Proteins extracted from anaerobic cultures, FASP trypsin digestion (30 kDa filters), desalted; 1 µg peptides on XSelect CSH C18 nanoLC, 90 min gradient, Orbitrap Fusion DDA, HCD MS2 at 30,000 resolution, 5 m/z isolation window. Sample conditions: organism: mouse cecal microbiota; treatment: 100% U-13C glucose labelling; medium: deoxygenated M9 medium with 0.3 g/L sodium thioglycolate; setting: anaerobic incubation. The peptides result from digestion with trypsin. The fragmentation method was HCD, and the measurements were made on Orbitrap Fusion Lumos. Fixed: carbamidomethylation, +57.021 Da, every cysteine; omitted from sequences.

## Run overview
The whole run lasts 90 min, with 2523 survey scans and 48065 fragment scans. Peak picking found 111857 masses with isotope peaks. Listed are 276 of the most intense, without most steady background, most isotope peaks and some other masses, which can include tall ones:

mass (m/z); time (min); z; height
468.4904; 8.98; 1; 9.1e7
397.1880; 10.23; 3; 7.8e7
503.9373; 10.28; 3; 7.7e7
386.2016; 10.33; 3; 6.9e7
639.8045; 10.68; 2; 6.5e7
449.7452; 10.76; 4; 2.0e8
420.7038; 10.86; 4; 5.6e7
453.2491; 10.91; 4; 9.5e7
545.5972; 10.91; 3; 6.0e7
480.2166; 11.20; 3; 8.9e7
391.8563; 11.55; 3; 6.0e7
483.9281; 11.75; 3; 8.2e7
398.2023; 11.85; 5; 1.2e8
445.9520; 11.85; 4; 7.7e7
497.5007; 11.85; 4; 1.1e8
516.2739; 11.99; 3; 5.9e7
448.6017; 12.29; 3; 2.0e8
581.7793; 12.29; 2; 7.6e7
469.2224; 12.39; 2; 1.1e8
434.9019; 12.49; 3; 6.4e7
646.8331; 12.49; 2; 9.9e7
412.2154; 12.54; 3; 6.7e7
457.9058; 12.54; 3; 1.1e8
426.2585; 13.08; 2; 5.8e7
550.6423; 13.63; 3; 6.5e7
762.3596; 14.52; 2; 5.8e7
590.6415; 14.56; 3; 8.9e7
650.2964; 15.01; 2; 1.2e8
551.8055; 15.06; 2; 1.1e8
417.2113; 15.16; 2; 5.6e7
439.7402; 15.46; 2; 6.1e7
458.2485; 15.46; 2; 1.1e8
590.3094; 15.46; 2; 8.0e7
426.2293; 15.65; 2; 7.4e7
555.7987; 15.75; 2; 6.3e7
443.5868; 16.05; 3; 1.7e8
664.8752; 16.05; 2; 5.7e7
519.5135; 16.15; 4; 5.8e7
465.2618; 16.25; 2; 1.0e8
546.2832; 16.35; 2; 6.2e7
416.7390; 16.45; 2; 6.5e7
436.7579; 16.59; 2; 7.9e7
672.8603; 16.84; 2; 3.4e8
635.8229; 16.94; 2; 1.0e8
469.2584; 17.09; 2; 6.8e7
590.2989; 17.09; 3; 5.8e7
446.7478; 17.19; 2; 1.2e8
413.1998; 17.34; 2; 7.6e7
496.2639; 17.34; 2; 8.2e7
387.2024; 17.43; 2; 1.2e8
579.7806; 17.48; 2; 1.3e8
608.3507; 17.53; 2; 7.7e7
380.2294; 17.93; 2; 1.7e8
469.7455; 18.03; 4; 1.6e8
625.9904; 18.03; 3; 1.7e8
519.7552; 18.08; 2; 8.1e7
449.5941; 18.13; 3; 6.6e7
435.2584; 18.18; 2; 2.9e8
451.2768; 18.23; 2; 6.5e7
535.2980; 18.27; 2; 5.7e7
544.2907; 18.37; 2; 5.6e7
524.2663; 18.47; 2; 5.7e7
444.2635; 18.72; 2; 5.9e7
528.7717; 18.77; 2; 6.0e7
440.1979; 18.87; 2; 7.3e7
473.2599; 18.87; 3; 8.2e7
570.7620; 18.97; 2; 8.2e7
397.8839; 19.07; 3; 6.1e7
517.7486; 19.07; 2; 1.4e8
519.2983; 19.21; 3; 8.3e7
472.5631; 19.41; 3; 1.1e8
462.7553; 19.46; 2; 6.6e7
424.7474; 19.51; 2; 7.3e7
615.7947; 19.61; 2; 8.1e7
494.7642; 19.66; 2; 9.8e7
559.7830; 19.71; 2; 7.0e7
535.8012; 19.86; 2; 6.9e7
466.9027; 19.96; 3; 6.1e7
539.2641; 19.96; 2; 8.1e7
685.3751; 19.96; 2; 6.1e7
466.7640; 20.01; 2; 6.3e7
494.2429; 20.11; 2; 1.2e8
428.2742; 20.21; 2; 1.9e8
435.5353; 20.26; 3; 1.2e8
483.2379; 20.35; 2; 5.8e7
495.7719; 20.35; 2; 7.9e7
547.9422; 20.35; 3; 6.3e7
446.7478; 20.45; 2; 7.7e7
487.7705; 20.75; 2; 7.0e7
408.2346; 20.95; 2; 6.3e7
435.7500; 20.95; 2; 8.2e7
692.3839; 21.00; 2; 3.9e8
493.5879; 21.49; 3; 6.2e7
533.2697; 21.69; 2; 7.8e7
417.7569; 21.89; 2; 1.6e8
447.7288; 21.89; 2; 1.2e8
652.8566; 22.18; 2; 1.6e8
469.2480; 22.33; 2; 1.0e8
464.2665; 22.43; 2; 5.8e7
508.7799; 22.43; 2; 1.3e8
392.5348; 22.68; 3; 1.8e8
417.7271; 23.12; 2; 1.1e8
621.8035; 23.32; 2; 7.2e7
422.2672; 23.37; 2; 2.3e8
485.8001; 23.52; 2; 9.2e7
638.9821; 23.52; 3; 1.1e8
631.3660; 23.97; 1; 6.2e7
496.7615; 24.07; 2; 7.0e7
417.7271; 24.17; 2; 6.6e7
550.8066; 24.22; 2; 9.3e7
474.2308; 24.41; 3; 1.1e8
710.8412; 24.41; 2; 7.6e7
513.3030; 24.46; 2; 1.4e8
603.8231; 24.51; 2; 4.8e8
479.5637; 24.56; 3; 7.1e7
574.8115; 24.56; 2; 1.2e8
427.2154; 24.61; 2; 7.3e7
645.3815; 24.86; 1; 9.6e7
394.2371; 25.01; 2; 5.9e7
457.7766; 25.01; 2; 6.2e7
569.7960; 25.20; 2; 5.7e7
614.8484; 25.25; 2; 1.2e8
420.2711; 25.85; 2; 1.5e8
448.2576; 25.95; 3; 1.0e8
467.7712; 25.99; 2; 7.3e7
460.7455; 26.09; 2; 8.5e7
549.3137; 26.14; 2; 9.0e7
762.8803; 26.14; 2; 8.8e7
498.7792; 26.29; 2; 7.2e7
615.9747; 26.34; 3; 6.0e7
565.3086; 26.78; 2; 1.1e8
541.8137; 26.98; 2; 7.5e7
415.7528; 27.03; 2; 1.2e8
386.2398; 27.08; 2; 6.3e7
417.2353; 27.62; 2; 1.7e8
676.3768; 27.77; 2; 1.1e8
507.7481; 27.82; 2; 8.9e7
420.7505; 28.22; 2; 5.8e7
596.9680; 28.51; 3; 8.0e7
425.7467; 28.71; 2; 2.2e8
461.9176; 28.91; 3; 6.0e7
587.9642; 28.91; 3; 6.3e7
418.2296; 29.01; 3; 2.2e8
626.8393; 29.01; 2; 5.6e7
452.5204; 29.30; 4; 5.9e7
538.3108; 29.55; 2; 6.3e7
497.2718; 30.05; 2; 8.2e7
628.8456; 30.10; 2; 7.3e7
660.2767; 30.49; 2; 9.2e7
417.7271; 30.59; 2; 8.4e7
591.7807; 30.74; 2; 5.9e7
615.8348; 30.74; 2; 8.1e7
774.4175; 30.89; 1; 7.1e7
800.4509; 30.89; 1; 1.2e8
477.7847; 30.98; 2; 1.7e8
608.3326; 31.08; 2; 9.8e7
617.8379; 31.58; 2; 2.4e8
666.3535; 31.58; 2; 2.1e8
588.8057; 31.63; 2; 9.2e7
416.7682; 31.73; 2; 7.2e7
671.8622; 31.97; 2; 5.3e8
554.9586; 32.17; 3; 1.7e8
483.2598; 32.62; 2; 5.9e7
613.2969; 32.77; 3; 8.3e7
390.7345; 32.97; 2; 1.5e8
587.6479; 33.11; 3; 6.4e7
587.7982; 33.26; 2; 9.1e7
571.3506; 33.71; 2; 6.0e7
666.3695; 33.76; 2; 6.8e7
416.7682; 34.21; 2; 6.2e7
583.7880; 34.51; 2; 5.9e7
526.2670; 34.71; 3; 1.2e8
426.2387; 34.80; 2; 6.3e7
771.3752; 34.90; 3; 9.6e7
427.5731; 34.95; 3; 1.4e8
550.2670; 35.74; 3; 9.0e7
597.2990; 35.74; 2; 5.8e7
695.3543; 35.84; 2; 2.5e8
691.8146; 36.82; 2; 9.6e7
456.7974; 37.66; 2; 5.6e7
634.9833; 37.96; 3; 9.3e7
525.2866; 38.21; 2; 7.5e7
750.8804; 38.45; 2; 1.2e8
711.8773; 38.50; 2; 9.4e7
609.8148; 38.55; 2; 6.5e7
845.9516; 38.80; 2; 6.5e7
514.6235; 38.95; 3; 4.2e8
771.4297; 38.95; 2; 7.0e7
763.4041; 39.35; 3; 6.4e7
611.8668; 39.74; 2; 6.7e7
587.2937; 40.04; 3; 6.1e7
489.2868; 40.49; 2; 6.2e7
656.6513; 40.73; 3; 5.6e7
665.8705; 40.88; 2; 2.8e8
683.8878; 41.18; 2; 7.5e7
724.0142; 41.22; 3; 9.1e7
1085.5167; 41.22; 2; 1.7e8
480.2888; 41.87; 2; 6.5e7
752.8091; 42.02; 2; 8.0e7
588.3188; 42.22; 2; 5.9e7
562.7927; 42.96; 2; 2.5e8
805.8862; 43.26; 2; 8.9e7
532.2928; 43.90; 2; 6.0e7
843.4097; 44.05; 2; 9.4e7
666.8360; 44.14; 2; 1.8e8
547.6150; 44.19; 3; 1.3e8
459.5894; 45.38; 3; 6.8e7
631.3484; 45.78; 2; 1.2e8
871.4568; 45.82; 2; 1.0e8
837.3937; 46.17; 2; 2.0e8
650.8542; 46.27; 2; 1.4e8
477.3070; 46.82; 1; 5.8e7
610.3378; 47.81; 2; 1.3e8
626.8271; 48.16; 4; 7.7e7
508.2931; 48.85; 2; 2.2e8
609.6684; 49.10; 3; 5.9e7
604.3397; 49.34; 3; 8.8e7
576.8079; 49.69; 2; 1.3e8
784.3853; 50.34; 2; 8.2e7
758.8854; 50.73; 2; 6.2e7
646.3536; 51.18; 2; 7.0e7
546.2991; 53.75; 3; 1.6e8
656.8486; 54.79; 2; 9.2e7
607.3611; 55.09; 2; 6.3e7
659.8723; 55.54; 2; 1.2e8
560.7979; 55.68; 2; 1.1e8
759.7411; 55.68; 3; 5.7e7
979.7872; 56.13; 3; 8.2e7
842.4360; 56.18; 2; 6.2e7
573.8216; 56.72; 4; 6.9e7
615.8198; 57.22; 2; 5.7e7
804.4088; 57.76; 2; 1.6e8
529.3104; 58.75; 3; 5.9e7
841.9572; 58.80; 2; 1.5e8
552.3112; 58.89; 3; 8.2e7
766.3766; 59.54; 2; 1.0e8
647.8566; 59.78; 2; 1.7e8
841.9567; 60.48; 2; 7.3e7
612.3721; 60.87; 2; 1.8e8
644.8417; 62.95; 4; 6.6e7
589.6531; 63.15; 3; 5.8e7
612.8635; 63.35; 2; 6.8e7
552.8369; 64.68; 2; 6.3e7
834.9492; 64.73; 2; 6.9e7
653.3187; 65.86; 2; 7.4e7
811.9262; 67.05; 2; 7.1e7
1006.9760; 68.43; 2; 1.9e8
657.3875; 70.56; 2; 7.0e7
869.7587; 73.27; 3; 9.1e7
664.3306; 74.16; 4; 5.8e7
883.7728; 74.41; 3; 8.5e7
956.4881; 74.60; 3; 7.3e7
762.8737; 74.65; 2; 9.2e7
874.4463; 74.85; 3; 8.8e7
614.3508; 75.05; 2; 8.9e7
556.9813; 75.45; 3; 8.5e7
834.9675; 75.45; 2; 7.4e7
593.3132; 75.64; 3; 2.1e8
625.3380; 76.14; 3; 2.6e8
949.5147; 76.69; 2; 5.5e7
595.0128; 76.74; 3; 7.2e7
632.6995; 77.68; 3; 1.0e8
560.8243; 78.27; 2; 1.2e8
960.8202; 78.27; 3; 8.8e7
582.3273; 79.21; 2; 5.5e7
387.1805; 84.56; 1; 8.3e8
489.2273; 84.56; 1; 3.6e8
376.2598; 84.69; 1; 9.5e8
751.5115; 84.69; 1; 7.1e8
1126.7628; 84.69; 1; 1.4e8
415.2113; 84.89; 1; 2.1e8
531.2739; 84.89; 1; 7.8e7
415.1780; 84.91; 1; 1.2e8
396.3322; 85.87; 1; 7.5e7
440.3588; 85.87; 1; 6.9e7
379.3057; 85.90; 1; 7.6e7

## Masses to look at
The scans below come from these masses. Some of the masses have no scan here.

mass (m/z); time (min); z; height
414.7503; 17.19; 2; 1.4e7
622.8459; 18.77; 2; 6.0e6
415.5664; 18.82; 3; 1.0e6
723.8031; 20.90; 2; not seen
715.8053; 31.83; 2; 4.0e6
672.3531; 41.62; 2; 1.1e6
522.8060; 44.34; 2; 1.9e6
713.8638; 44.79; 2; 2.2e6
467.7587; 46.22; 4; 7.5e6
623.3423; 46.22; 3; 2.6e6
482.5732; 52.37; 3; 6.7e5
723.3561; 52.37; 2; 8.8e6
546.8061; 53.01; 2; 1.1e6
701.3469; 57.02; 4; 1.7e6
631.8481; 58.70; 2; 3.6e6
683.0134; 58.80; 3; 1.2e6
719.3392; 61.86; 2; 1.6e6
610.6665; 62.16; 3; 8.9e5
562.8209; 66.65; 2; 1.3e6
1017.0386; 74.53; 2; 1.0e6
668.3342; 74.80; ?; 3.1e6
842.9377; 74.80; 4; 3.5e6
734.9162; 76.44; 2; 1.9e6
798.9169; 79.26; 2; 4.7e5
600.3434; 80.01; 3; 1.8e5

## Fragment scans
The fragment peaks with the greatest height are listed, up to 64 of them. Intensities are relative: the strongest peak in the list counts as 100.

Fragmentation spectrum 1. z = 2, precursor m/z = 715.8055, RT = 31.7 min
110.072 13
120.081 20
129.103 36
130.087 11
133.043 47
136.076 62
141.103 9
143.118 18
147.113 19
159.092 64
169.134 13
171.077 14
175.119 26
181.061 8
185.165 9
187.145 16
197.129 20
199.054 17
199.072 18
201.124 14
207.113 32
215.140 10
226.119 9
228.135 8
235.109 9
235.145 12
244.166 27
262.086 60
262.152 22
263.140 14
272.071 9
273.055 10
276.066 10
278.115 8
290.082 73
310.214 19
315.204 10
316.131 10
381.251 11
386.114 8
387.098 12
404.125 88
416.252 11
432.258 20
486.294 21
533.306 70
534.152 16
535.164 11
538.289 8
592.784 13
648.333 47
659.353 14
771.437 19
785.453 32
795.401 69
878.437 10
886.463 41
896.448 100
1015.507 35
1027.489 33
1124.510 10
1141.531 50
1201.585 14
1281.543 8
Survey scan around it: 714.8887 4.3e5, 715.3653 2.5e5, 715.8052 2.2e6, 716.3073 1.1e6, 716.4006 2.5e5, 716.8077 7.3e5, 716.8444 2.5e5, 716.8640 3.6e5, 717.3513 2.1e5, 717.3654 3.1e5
Matched peaks: 120.081 (Imm-F); 133.043 (a1); 175.119 (y1); 201.124 (int. IS); 262.086 (a2); 262.152 (y2); 272.071 (b2-18); 290.082 (b2); 386.114 (b3-18); 387.098 (b3-17); 404.125 (b3); 432.258 (y4); 533.306 (y5); 535.164 (b4); 648.333 (y6); 795.401 (y7); 878.437 (y8-18); 896.448 (y8); 1027.489 (y9); 1124.510 (y10-17); 1141.531 (y10)
First choice: CENMTFDTGISR
Match confidence: 0.99

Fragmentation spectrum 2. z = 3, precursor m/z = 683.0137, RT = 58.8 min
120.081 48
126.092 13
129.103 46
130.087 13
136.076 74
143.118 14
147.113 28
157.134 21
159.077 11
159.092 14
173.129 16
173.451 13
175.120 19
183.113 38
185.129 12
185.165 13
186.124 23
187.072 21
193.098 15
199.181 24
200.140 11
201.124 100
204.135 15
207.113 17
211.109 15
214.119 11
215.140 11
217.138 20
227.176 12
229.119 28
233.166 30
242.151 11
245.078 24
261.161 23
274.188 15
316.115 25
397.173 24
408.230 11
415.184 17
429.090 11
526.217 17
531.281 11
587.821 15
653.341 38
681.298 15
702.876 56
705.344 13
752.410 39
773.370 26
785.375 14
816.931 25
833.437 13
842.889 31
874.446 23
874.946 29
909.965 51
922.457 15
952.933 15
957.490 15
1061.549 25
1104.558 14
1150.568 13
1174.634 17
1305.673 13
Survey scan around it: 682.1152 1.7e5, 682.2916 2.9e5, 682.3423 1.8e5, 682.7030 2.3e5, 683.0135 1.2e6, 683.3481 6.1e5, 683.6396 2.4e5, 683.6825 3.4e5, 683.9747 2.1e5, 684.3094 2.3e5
Matched peaks: 129.103 (y1-18); 130.087 (y1-17); 147.113 (y1); 159.077 (int. AD-28); 186.124 (y2-18); 187.072 (int. AD); 201.124 (a2); 204.135 (y2); 211.109 (b2-18); 229.119 (b2); 245.078 (int. DE); 316.115 (int. ADE); 397.173 (b4-18); 415.184 (b4); 526.217 (b5-18); 531.281 (y10^2+); 587.821 (y11^2+); 653.341 (y12^2+); 702.876 (y13^2+); 705.344 (y7); 752.410 (y14^2+); 816.931 (y15^2+); 833.437 (y8); 874.446 (y16^2+); 874.946 (y16^2+ 13C); 909.965 (y17^2+); 922.457 (b17^2+); 1061.549 (y10); 1174.634 (y11); 1305.673 (y12)
First choice: EVADEVVMIDIKEGVSEGK
Match confidence: 0.99

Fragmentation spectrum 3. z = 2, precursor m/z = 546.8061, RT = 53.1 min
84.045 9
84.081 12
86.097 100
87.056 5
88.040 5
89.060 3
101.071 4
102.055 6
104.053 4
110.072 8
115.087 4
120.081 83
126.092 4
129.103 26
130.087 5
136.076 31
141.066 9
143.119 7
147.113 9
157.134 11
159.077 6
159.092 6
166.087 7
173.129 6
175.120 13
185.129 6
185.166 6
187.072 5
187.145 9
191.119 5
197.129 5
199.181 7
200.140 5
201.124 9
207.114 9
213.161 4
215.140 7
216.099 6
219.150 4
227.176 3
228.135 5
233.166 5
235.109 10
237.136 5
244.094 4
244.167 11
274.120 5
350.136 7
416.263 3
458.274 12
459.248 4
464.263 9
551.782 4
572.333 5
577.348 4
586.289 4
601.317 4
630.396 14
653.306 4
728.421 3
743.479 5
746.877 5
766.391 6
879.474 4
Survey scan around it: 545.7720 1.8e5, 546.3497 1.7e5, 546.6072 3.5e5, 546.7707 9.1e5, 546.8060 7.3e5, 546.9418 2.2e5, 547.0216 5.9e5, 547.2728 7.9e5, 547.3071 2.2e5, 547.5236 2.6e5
Matched peaks: 84.045 (Imm-Q-17); 86.097 (Imm-L/I); 88.040 (Imm-D); 101.071 (Imm-Q); 120.081 (Imm-F); 175.120 (y1); 350.136 (b3); 416.263 (y3); 630.396 (y5); 743.479 (y6)
First choice: SDFITLIQR
Match confidence: 0.99

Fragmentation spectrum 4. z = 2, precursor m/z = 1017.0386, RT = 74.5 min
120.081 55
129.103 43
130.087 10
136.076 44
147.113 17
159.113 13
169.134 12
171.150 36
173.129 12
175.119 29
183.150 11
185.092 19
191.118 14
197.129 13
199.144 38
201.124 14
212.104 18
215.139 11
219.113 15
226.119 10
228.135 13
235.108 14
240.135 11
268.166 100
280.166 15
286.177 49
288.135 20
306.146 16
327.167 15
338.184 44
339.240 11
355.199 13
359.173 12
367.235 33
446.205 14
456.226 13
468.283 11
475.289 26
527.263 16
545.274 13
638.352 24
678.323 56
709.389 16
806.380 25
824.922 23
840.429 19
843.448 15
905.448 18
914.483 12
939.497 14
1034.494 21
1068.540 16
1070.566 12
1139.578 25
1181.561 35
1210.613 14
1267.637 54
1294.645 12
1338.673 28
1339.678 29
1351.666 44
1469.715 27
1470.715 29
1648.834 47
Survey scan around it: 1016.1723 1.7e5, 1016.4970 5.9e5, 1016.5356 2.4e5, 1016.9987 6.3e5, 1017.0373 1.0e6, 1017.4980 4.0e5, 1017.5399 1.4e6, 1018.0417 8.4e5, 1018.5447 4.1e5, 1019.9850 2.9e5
Matched peaks: 120.081 (Imm-F); 136.076 (Imm-Y); 169.134 (int. VP-28); 171.150 (a2); 173.129 (int. SI-28); 175.119 (y1); 185.092 (int. PS); 197.129 (int. VP); 199.144 (b2); 201.124 (int. SI); 226.119 (int. QP); 228.135 (int. VQ); 268.166 (b3-18); 286.177 (b3); 338.184 (y2); 355.199 (int. PSIG); 367.235 (b4-18); 468.283 (int. PSIGL); 678.323 (y5); 806.380 (y6); 824.922 (y14^2+); 905.448 (y7); 1034.494 (y8); 1181.561 (y9); 1294.645 (y10); 1351.666 (y11); 1648.834 (y14)
First choice: VVSVPSIGLFEVQPQDYR
Match confidence: 0.99

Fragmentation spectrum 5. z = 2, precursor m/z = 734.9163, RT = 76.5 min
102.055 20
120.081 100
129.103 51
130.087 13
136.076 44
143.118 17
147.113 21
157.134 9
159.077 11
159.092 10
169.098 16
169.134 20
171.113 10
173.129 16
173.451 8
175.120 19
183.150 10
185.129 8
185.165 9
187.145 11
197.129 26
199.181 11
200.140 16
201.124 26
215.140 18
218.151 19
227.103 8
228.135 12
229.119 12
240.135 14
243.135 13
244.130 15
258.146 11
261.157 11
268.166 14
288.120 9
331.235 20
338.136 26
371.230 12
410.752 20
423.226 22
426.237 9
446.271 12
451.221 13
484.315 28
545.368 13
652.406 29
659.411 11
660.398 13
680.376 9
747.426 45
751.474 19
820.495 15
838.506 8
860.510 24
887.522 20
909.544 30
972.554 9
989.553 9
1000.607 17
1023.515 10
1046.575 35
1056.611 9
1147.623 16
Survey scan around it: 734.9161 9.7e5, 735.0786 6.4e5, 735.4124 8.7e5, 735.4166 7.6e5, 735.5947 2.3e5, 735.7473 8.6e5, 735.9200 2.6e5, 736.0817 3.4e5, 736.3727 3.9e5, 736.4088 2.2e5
Matched peaks: 102.055 (a1); 129.103 (y1-18); 130.087 (y1-17); 147.113 (y1); 227.103 (b2); 244.130 (y2-17); 261.157 (y2); 338.136 (b3-18); 451.221 (b4-18); 659.411 (y6); 887.522 (y8); 1000.607 (y9)
First choice: EPEIIDIATLLNK
Match confidence: 0.99

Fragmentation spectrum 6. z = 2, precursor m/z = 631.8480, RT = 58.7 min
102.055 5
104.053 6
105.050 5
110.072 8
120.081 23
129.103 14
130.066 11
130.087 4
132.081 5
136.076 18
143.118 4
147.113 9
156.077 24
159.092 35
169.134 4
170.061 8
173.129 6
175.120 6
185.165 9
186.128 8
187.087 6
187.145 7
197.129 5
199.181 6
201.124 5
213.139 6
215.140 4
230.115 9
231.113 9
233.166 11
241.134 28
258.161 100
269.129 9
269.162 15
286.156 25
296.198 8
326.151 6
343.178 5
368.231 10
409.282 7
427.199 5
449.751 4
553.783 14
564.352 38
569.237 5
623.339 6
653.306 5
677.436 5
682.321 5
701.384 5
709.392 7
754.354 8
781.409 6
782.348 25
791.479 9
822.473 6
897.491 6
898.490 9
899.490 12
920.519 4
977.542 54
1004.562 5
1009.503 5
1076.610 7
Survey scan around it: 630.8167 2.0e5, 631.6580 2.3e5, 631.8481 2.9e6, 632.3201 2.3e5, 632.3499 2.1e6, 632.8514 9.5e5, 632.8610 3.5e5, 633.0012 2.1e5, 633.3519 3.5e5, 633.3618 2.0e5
Matched peaks: 102.055 (Imm-E); 110.072 (Imm-H); 156.077 (y1); 159.092 (Imm-W); 169.134 (int. PV-28); 197.129 (int. PV); 258.161 (a2); 269.162 (y2); 286.156 (b2); 296.198 (int. PVV); 343.178 (b3); 368.231 (y3); 409.282 (int. LPVV); 564.352 (y5); 569.237 (b5-17); 623.339 (precursor-17^2+); 677.436 (y6); 682.321 (b6-17); 791.479 (y7); 920.519 (y8); 977.542 (y9); 1076.610 (y10)
First choice: WVGENLPVVLH
Match confidence: 0.99

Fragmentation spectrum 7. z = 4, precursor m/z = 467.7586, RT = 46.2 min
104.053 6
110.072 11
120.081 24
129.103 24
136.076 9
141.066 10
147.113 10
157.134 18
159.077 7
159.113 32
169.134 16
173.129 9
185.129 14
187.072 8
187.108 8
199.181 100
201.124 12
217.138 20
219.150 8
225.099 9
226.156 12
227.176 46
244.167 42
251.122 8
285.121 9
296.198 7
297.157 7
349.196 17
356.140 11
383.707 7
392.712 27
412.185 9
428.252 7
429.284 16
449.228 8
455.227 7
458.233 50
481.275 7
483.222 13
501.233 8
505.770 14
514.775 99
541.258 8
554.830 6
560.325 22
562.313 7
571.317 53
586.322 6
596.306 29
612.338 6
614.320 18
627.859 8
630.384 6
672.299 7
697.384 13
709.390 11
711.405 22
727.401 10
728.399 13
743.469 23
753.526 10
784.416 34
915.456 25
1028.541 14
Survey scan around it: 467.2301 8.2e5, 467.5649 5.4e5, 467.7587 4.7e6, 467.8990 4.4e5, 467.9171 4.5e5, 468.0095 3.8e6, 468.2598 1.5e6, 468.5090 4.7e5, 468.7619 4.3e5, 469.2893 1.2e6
Matched peaks: 104.053 (Imm-M); 110.072 (Imm-H); 129.103 (y1-18); 147.113 (y1); 157.134 (int. LA-28); 159.077 (int. AD-28); 173.129 (int. SL-28); 185.129 (int. LA); 187.072 (int. AD); 199.181 (a2); 201.124 (int. SL); 225.099 (int. SH); 226.156 (y2-18); 227.176 (b2); 244.167 (y2); 349.196 (y6^2+); 356.140 (int. MSH); 383.707 (y7-18^2+); 392.712 (y7^2+); 429.284 (y4); 449.228 (y8-18^2+); 458.233 (y8^2+); 505.770 (y9-18^2+); 514.775 (y9^2+); 560.325 (y5); 562.313 (y10-18^2+); 571.317 (y10^2+); 586.322 (a7); 596.306 (b7-18); 614.320 (b7); 627.859 (y11^2+); 697.384 (y6); 709.390 (b8-18); 727.401 (b8); 728.399 (y14^2+); 784.416 (y7); 915.456 (y8); 1028.541 (y9)
First choice: ILADGGSLILMSHMGKPK
Match confidence: 0.50
Other contenders: ILADGGSLIIMSHMGKPK 0.50
Mass alone cannot separate the I and L versions.

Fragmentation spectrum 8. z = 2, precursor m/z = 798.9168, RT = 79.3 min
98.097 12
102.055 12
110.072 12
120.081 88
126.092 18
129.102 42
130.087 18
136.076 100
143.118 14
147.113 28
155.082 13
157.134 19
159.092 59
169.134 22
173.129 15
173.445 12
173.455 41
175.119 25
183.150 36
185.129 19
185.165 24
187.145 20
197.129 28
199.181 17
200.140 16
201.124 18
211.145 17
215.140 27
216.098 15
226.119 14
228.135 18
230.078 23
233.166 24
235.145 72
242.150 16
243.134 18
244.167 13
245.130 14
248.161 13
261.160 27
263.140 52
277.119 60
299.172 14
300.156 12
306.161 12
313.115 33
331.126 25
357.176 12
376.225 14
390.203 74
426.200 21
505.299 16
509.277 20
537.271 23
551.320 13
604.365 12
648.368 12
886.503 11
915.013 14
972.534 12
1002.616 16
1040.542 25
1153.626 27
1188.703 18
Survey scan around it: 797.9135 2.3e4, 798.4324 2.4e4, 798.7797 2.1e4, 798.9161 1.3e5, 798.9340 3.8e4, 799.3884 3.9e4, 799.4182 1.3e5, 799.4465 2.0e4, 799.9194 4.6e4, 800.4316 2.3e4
Matched peaks: 102.055 (Imm-E); 120.081 (Imm-F); 129.102 (y1-18); 130.087 (y1-17); 147.113 (y1); 230.078 (b2); 313.115 (b3-18); 331.126 (b3); 426.200 (b4-18); 551.320 (y5); 1040.542 (y9); 1153.626 (y10)
First choice: DNTLLENFVSFAVK
Match confidence: 0.90

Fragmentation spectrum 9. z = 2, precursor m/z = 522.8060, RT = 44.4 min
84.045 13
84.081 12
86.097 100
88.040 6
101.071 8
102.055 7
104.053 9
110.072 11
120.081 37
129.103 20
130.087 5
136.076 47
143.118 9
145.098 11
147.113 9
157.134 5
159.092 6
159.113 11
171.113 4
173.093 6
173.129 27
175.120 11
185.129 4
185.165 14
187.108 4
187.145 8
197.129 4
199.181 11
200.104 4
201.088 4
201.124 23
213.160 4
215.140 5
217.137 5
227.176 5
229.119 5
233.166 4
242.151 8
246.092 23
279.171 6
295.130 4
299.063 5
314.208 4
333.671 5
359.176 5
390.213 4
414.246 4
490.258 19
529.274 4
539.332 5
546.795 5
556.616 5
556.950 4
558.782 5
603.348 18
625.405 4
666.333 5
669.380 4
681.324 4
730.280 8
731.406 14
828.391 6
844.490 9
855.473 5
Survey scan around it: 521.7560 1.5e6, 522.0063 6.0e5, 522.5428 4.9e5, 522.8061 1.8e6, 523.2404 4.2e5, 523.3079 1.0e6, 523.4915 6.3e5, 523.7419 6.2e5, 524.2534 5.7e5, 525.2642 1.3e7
Matched peaks: 84.045 (Imm-Q-17); 86.097 (Imm-L/I); 88.040 (Imm-D); 101.071 (Imm-Q); 173.129 (a2); 175.120 (y1); 201.124 (b2); 314.208 (b3); 603.348 (y5); 731.406 (y6); 844.490 (y7)
First choice: SLLQLTVDR
Match confidence: 0.98

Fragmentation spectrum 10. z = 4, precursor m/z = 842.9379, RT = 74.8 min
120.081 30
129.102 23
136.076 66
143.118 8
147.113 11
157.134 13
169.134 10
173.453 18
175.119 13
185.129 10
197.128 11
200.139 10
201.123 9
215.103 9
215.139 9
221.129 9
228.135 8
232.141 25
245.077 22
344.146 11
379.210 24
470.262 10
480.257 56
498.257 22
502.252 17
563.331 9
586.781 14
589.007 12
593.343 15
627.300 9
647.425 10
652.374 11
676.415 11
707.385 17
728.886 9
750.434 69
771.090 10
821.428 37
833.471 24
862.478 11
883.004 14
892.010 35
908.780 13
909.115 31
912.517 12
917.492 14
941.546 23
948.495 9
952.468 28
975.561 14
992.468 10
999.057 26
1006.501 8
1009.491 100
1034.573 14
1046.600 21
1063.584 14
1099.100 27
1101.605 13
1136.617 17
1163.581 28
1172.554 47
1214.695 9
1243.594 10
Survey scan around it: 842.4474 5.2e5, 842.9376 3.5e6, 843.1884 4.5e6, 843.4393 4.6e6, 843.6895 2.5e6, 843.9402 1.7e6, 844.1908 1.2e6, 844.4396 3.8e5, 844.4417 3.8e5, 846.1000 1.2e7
Matched peaks: 120.081 (Imm-F); 136.076 (Imm-Y); 157.134 (a2); 169.134 (int. PV-28); 175.119 (y1); 185.129 (b2); 197.128 (int. PV); 200.139 (int. AK); 215.103 (int. VD); 215.139 (int. IT); 228.135 (int. NI); 232.141 (y2); 245.077 (int. DE); 344.146 (int. VDE); 379.210 (y3); 480.257 (y4); 498.257 (int. PSVVD); 563.331 (b6); 586.781 (y10^2+); 593.343 (y5); 627.300 (int. PSVVDE); 652.374 (b13^2+); 676.415 (b7); 707.385 (y6); 750.434 (b15^2+); 821.428 (y7); 833.471 (b17-18^2+); 862.478 (b9); 883.004 (b18-18^2+); 892.010 (b18^2+); 941.546 (b19^2+); 952.468 (y8); 975.561 (b10); 992.468 (y9-17); 999.057 (b20^2+); 1009.491 (y9); 1046.600 (b11); 1063.584 (b21^2+); 1099.100 (b22^2+); 1172.554 (y10); 1243.594 (y11)
First choice: IAAVHAIADLAKEPVPSVVDEAYGMNNITFGR
Match confidence: 0.99

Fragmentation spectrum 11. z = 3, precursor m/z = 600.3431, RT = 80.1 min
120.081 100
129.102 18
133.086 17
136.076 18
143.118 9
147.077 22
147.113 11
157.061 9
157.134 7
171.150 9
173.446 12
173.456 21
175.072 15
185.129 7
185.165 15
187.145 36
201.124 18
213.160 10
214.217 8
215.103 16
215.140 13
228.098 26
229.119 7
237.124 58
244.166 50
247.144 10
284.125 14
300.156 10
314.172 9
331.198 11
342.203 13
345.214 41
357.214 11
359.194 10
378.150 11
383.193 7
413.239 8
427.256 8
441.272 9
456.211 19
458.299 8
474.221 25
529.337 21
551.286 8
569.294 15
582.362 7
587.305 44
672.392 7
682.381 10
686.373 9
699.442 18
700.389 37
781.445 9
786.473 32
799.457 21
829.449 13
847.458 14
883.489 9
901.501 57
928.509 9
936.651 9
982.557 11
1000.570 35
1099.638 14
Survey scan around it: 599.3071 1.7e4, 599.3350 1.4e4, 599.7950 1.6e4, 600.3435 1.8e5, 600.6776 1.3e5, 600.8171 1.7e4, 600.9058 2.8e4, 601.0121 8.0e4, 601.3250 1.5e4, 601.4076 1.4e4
Matched peaks: 129.102 (y1-18); 147.077 (a2); 147.113 (y1); 157.061 (b2-18); 175.072 (b2); 228.098 (b3-18); 244.166 (y2); 342.203 (int. DII); 345.214 (y3); 357.214 (int. AALT); 441.272 (y4-17); 458.299 (y4); 529.337 (y5); 582.362 (y6-18); 686.373 (b7); 699.442 (y7); 781.445 (b8-18); 786.473 (y8); 799.457 (b8); 883.489 (y9-18); 901.501 (y9); 982.557 (y10-18); 1000.570 (y10)
First choice: SSAVDIIIVDSVAALTPK
Match confidence: 0.70
Other contenders: SSAVDIIVIDSVAALTPK 0.05; another sequence or form 0.25
Two adjacent residues could be the other way round.

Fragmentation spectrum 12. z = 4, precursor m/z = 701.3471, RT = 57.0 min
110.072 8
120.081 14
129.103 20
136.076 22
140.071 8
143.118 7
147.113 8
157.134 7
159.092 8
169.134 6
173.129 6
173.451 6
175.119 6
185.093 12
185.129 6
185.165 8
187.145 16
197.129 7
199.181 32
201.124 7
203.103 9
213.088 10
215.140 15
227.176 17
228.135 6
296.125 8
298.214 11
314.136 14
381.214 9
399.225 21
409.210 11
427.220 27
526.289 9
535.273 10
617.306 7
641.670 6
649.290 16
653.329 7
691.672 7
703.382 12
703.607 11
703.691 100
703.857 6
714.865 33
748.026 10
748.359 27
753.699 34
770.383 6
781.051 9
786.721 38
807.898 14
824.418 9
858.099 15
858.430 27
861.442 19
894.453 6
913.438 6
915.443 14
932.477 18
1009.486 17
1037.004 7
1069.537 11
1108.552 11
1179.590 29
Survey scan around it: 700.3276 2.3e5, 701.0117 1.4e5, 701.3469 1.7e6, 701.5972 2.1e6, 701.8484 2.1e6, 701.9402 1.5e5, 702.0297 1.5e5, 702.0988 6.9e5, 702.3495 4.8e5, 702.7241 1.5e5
Matched peaks: 110.072 (Imm-H); 136.076 (Imm-Y); 157.134 (int. AI-28); 159.092 (Imm-W); 169.134 (int. PV-28); 175.119 (y1); 185.129 (int. AI); 187.145 (int. TI-28); 197.129 (int. PV); 203.103 (a2); 213.088 (b2-18); 215.140 (int. TI); 314.136 (b3-18); 427.220 (b4-18); 526.289 (b5-18); 535.273 (y8^2+); 649.290 (y4); 653.329 (y16^3+); 691.672 (y17^3+); 714.865 (y11^2+); 748.359 (y5); 753.699 (y18^3+); 770.383 (y12-18^2+); 786.721 (y19^3+); 807.898 (y13^2+); 824.418 (y20^3+); 858.099 (y21^3+); 858.430 (y14^2+); 861.442 (y6); 915.443 (y15^2+); 932.477 (y7); 1037.004 (y17^2+); 1069.537 (y8); 1179.590 (y19^2+)
First choice: ETTIVWDKNTGEPVYHAIVWQCR
Match confidence: 0.99

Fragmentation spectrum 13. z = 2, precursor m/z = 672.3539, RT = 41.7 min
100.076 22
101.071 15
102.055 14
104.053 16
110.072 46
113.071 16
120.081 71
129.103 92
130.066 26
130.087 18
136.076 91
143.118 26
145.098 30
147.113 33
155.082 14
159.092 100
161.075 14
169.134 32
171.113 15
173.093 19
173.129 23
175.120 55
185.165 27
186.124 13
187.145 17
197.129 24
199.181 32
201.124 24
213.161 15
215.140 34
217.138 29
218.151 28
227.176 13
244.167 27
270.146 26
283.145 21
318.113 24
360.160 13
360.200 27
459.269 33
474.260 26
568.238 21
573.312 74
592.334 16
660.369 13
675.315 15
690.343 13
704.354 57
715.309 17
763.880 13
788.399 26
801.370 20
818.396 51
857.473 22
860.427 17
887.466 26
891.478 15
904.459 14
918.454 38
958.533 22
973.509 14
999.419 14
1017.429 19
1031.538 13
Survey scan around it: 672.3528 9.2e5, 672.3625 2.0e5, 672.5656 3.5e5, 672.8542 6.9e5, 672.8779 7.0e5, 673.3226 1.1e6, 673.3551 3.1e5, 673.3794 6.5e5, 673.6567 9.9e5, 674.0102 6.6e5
Matched peaks: 101.071 (Imm-Q); 104.053 (Imm-M); 129.103 (y1-18); 130.087 (y1-17); 147.113 (y1); 244.167 (y2); 675.315 (y6); 788.399 (y7); 887.466 (y8)
First choice: GGTQLVLDMANPK
Match confidence: 0.75
Other contenders: another sequence or form 0.25

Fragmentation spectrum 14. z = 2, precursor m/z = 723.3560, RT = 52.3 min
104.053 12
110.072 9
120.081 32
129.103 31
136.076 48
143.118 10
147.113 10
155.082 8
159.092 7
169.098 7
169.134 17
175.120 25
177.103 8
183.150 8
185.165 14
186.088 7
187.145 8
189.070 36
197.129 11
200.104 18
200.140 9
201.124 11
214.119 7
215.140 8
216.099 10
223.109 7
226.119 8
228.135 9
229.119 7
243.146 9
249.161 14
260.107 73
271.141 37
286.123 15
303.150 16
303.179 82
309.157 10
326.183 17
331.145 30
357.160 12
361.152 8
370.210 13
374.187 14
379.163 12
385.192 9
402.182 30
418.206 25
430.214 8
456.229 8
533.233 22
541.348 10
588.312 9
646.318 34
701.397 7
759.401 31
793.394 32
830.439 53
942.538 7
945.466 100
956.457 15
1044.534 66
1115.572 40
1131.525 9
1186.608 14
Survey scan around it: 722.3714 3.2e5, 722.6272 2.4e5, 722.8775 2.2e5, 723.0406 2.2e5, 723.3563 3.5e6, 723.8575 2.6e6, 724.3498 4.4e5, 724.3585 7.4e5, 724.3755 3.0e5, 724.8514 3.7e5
Matched peaks: 104.053 (Imm-M); 175.120 (y1); 189.070 (b2); 200.104 (int. GAA); 201.124 (int. LD-28); 214.119 (int. AAA); 229.119 (int. LD); 260.107 (b3); 271.141 (int. GAAA); 303.150 (a4); 303.179 (y2); 331.145 (b4); 374.187 (a5); 402.182 (b5); 418.206 (y3); 533.233 (y4); 646.318 (y5); 759.401 (y6); 830.439 (y7); 945.466 (y8); 1044.534 (y9); 1115.572 (y10); 1186.608 (y11)
First choice: MGAAAVDALLDDQR
Match confidence: 0.99

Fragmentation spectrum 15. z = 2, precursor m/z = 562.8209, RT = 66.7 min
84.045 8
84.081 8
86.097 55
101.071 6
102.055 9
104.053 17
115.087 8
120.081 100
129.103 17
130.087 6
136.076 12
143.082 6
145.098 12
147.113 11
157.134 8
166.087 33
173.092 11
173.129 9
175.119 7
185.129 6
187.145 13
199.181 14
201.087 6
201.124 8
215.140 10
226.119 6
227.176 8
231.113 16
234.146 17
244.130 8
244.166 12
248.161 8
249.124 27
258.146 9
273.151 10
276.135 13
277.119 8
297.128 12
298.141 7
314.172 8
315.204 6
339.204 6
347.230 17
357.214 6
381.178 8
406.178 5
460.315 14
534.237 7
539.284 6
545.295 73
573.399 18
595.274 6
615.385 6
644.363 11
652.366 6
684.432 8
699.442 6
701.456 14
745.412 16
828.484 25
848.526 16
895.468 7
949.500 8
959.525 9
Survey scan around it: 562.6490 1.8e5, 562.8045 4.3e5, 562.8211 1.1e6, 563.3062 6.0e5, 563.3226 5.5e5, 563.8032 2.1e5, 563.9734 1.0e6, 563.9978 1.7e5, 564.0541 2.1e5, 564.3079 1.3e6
Matched peaks: 84.045 (Imm-E-18); 84.081 (Imm-K-17); 86.097 (Imm-L/I); 101.071 (Imm-Q); 102.055 (a1); 120.081 (Imm-F); 129.103 (y1-18); 130.087 (y1-17); 147.113 (y1); 234.146 (y2); 249.124 (a2); 277.119 (b2); 347.230 (y3); 406.178 (b3-18); 460.315 (y4); 534.237 (b4-18); 573.399 (y5); 684.432 (y6-17); 701.456 (y6); 848.526 (y7)
First choice: EFFQIILSK
Match confidence: 0.99

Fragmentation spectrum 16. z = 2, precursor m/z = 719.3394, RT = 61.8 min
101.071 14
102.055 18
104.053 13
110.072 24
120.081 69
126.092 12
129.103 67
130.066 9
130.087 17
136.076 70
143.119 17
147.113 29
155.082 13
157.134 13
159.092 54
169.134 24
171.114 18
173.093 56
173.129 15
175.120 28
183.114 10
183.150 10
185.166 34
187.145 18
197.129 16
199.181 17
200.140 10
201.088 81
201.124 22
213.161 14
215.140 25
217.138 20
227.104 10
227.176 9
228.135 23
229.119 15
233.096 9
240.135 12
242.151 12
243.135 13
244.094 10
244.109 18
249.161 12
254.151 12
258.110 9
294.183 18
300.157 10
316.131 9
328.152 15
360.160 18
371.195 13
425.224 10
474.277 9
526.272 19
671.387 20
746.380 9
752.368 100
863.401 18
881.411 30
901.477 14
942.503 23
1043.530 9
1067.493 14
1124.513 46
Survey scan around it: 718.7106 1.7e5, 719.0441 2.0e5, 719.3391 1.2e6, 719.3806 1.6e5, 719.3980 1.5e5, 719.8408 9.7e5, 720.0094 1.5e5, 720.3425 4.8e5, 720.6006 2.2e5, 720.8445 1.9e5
Matched peaks: 102.055 (Imm-E); 104.053 (Imm-M); 120.081 (Imm-F); 129.103 (y1-18); 130.087 (y1-17); 143.119 (int. IG-28); 147.113 (y1); 159.092 (Imm-W); 171.114 (int. IG); 173.093 (a2); 201.088 (b2); 215.140 (int. EI-28); 227.104 (int. EP); 233.096 (int. TM); 243.135 (int. EI); 244.109 (int. GW); 294.183 (y2); 300.157 (int. EIG); 316.131 (int. WE); 328.152 (int. PET); 371.195 (b4); 425.224 (y3); 526.272 (y4); 752.368 (y6); 863.401 (y7-18); 881.411 (y7); 1067.493 (y8); 1124.513 (y9)
First choice: AEIGWEPETMFK
Match confidence: 0.99

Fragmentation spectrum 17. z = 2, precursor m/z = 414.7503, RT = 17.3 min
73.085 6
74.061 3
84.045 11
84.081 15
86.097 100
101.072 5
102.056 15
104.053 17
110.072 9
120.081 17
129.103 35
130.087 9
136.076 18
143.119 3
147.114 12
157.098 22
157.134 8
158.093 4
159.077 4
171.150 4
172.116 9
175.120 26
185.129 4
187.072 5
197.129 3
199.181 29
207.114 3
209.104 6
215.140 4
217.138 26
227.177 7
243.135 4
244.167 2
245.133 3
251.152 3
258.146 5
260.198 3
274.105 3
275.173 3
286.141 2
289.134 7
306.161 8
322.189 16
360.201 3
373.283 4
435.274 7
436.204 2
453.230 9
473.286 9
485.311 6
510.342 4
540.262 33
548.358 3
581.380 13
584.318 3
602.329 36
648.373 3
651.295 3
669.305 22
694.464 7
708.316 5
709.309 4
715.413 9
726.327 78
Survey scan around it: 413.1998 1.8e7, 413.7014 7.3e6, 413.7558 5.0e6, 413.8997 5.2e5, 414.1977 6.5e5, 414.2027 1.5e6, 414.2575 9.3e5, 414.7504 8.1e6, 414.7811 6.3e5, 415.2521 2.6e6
Matched peaks: 84.045 (Imm-E-18); 86.097 (Imm-L/I); 102.056 (Imm-E); 158.093 (y1-17); 175.120 (y1); 199.181 (a2); 227.177 (b2); 360.201 (y3); 473.286 (y4); 584.318 (y5-18); 602.329 (y5); 715.413 (y6)
First choice: IIEINAR
Match confidence: 0.80
Other contenders: another sequence or form 0.20
Further peaks fit a co-eluting peptide: MLAHLLK, 2+, precursor 413.25. Ions: 147.114 (y1); 245.133 (b2); 260.198 (y2); 373.283 (y3); 453.230 (b4); 510.342 (y4); 581.380 (y5); 694.464 (y6)

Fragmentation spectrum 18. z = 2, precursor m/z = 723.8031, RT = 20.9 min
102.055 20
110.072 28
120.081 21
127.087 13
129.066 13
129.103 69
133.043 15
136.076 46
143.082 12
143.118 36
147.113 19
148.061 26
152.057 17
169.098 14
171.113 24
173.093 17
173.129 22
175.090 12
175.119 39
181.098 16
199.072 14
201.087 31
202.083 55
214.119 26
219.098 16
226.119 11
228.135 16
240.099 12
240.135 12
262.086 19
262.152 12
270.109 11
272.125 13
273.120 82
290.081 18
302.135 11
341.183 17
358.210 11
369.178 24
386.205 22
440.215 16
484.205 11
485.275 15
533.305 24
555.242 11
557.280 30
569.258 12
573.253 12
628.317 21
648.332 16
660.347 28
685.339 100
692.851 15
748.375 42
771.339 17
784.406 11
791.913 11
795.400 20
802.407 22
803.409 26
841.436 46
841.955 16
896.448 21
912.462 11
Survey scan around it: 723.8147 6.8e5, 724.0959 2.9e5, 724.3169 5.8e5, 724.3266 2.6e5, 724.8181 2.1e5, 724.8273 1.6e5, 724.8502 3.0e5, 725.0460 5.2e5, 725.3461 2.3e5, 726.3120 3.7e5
Compared with scan 1, the neutral mass is about 16.00 Da heavier. Shared peaks include scan 1's b2, y1, y2, y5, y6, y7 and y8.
Matched peaks: 102.055 (Imm-E); 120.081 (Imm-F); 133.043 (a1); 175.119 (y1); 262.086 (a2); 262.152 (y2); 290.081 (b2); 358.210 (y3-17); 440.215 (y8-17^2+); 533.305 (y5); 648.332 (y6); 795.400 (y7); 896.448 (y8)
First choice: CENM(+15.99)TFDTGISR
Match confidence: 0.99

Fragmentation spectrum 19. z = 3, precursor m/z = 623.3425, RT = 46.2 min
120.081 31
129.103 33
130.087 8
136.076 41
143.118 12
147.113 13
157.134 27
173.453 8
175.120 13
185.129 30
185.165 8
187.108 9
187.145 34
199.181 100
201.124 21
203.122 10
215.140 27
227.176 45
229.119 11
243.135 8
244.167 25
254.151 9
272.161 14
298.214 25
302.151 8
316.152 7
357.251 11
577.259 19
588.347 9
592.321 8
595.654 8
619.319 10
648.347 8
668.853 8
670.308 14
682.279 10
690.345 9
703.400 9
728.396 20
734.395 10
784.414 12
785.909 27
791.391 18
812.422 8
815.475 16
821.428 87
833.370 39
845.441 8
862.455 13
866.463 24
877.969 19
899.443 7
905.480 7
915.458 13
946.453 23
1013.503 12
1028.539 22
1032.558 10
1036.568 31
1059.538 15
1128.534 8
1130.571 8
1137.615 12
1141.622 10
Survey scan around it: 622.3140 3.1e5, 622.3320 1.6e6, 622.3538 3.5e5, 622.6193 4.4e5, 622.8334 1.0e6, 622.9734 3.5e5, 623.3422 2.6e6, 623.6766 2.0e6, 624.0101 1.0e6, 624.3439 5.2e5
Matched peaks: 129.103 (y1-18); 130.087 (y1-17); 147.113 (y1); 199.181 (a2); 227.176 (b2); 244.167 (y2); 298.214 (b3); 728.396 (y14^2+); 784.414 (y7); 785.909 (y15^2+); 812.422 (y16-18^2+); 821.428 (y16^2+); 877.969 (y17^2+); 915.458 (y8); 1028.539 (y9); 1141.622 (y10)
First choice: ILADGGSLILMSHMGKPK
Match confidence: 0.50
Other contenders: ILADGGSLIIMSHMGKPK 0.50
Mass alone cannot separate the I and L versions.
Further peaks fit a co-eluting peptide: IALLYYTDGSK, 2+, precursor 622.33. Ions: 185.129 (b2); 670.308 (y6); 833.370 (y7); 946.453 (y8); 1059.538 (y9); 1130.571 (y10)

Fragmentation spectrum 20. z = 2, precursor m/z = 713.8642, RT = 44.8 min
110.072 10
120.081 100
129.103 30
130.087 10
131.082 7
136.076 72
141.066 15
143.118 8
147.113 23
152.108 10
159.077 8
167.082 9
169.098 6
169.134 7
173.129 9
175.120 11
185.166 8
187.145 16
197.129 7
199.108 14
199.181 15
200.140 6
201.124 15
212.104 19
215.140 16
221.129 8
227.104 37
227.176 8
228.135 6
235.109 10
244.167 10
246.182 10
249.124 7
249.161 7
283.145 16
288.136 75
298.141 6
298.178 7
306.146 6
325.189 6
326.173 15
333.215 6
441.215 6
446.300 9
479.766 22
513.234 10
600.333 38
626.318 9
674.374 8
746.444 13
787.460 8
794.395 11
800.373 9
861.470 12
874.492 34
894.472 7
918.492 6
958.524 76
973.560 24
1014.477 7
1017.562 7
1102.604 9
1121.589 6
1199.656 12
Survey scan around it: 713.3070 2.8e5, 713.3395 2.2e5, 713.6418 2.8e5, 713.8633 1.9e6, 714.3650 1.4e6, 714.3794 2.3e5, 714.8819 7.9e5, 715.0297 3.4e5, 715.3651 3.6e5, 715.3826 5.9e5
Matched peaks: 120.081 (Imm-F); 129.103 (y1-18); 130.087 (y1-17); 131.082 (a2); 136.076 (Imm-Y); 141.066 (b2-18); 147.113 (y1); 159.077 (b2); 173.129 (int. IS-28); 201.124 (int. IS); 221.129 (int. TF-28); 246.182 (y2); 249.124 (int. TF); 288.136 (b3-18); 306.146 (b3); 333.215 (y3); 446.300 (y4); 479.766 (y10^2+); 513.234 (int. PDGSGV); 626.318 (y12-17^2+); 746.444 (y8); 861.470 (y9); 958.524 (y10); 1121.589 (y11)
First choice: GTFYPDGSGVISVK
Match confidence: 0.99

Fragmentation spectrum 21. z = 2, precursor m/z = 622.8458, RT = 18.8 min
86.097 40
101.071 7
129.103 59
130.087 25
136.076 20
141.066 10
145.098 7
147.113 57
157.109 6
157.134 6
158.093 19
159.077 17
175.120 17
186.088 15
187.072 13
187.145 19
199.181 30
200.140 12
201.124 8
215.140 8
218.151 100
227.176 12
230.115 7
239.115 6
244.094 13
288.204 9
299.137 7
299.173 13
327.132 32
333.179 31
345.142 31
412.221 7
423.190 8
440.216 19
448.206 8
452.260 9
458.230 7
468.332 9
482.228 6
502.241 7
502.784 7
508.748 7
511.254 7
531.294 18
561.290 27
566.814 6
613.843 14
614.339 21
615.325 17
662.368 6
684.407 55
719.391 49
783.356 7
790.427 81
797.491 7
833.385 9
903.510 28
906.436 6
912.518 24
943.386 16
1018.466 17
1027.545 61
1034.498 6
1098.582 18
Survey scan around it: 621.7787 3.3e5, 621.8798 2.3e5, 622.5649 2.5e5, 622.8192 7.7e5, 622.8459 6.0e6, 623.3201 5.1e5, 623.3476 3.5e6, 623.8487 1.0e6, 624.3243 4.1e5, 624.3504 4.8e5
Matched peaks: 86.097 (Imm-L/I); 129.103 (y1-18); 130.087 (y1-17); 147.113 (y1); 159.077 (int. DA-28); 187.072 (int. DA); 200.140 (y2-18); 201.124 (y2-17); 218.151 (y2); 333.179 (y3); 448.206 (y4); 468.332 (b4); 561.290 (y5); 613.843 (precursor-18^2+); 614.339 (precursor-17^2+); 684.407 (b6); 797.491 (b7); 912.518 (b8); 1027.545 (b9); 1098.582 (b10)
First choice: RIVVTDIDDAK
Match confidence: 0.99

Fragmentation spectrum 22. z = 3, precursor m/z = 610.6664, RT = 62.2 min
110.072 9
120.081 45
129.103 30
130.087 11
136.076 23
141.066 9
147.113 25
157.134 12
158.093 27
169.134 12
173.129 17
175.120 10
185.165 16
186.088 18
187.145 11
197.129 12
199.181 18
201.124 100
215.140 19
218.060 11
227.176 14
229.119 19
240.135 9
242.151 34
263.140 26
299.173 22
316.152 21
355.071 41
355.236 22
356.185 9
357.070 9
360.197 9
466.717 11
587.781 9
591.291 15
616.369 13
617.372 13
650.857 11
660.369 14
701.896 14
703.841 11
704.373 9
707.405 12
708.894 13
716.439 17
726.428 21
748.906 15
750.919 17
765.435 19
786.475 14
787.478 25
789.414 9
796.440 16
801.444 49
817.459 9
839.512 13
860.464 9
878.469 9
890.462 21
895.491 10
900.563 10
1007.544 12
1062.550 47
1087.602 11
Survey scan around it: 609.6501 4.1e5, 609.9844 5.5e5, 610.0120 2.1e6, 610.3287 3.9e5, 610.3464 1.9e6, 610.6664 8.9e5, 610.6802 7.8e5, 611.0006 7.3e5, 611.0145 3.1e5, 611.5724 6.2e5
Matched peaks: 129.103 (y1-18); 130.087 (y1-17); 147.113 (y1); 201.124 (a2); 229.119 (b2); 650.857 (y11^2+); 707.405 (y12^2+); 716.439 (y6); 750.919 (y13^2+); 801.444 (y14^2+); 1087.602 (y9)
First choice: DITSLNVLEEKAEQIK
Match confidence: 0.90

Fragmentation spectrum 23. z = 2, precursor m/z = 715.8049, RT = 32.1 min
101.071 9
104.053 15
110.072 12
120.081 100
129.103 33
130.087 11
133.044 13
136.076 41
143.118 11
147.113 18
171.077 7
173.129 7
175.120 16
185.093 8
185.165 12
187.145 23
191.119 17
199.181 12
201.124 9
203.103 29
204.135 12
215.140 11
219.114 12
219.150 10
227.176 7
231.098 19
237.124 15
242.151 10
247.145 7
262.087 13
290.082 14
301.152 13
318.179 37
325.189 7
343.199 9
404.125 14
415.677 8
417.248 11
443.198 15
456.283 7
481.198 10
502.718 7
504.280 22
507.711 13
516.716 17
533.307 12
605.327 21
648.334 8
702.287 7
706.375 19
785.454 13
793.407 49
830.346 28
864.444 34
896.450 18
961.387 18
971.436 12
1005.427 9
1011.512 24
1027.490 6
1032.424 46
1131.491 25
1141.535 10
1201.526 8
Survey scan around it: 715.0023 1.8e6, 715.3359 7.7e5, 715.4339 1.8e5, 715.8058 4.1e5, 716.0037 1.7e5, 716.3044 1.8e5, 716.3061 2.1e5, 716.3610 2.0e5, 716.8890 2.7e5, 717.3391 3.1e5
Same precursor as scan 1 and at about the same time. Recurring here: that scan's b2, b3, y1, y5, y6, y8, y9 and y10.
Matched peaks: 104.053 (Imm-M); 120.081 (Imm-F); 133.044 (a1); 175.120 (y1); 262.087 (a2); 290.082 (b2); 404.125 (b3); 533.307 (y5); 648.334 (y6); 896.450 (y8); 1027.490 (y9); 1141.535 (y10)
First choice: CENMTFDTGISR
Match confidence: 0.99
Further peaks fit a co-eluting peptide: TYGGHGEQMAVFASTTSVNGK, 3+, precursor 714.67. Ions: 147.113 (y1); 204.135 (y2); 318.179 (y3); 417.248 (y4); 504.280 (y5); 605.327 (y6); 702.287 (b7); 706.375 (y7); 793.407 (y8); 830.346 (b8); 864.444 (y9); 961.387 (b9); 1011.512 (y10); 1032.424 (b10); 1131.491 (b11)

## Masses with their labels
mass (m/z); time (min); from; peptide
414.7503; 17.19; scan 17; IIEINAR (uncertain)
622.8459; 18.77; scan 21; RIVVTDIDDAK
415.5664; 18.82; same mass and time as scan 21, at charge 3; RIVVTDIDDAK
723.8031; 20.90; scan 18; CENM(+15.99)TFDTGISR
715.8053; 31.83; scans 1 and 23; CENMTFDTGISR
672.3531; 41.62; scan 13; GGTQLVLDMANPK (uncertain)
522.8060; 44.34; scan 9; SLLQLTVDR
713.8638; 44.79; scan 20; GTFYPDGSGVISVK
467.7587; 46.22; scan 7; ILADGGSLILMSHMGKPK (I or L uncertain)
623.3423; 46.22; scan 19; ILADGGSLILMSHMGKPK (I or L uncertain)
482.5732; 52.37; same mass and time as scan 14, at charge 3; MGAAAVDALLDDQR
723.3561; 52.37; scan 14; MGAAAVDALLDDQR
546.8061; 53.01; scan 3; SDFITLIQR
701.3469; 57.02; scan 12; ETTIVWDKNTGEPVYHAIVWQCR
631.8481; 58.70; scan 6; WVGENLPVVLH
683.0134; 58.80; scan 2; EVADEVVMIDIKEGVSEGK
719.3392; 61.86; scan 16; AEIGWEPETMFK
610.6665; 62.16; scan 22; DITSLNVLEEKAEQIK
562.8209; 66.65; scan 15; EFFQIILSK
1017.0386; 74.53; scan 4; VVSVPSIGLFEVQPQDYR
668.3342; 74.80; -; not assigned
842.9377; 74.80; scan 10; IAAVHAIADLAKEPVPSVVDEAYGMNNITFGR
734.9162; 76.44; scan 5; EPEIIDIATLLNK
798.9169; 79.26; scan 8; DNTLLENFVSFAVK
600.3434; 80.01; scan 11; SSAVDIIIVDSVAALTPK (uncertain)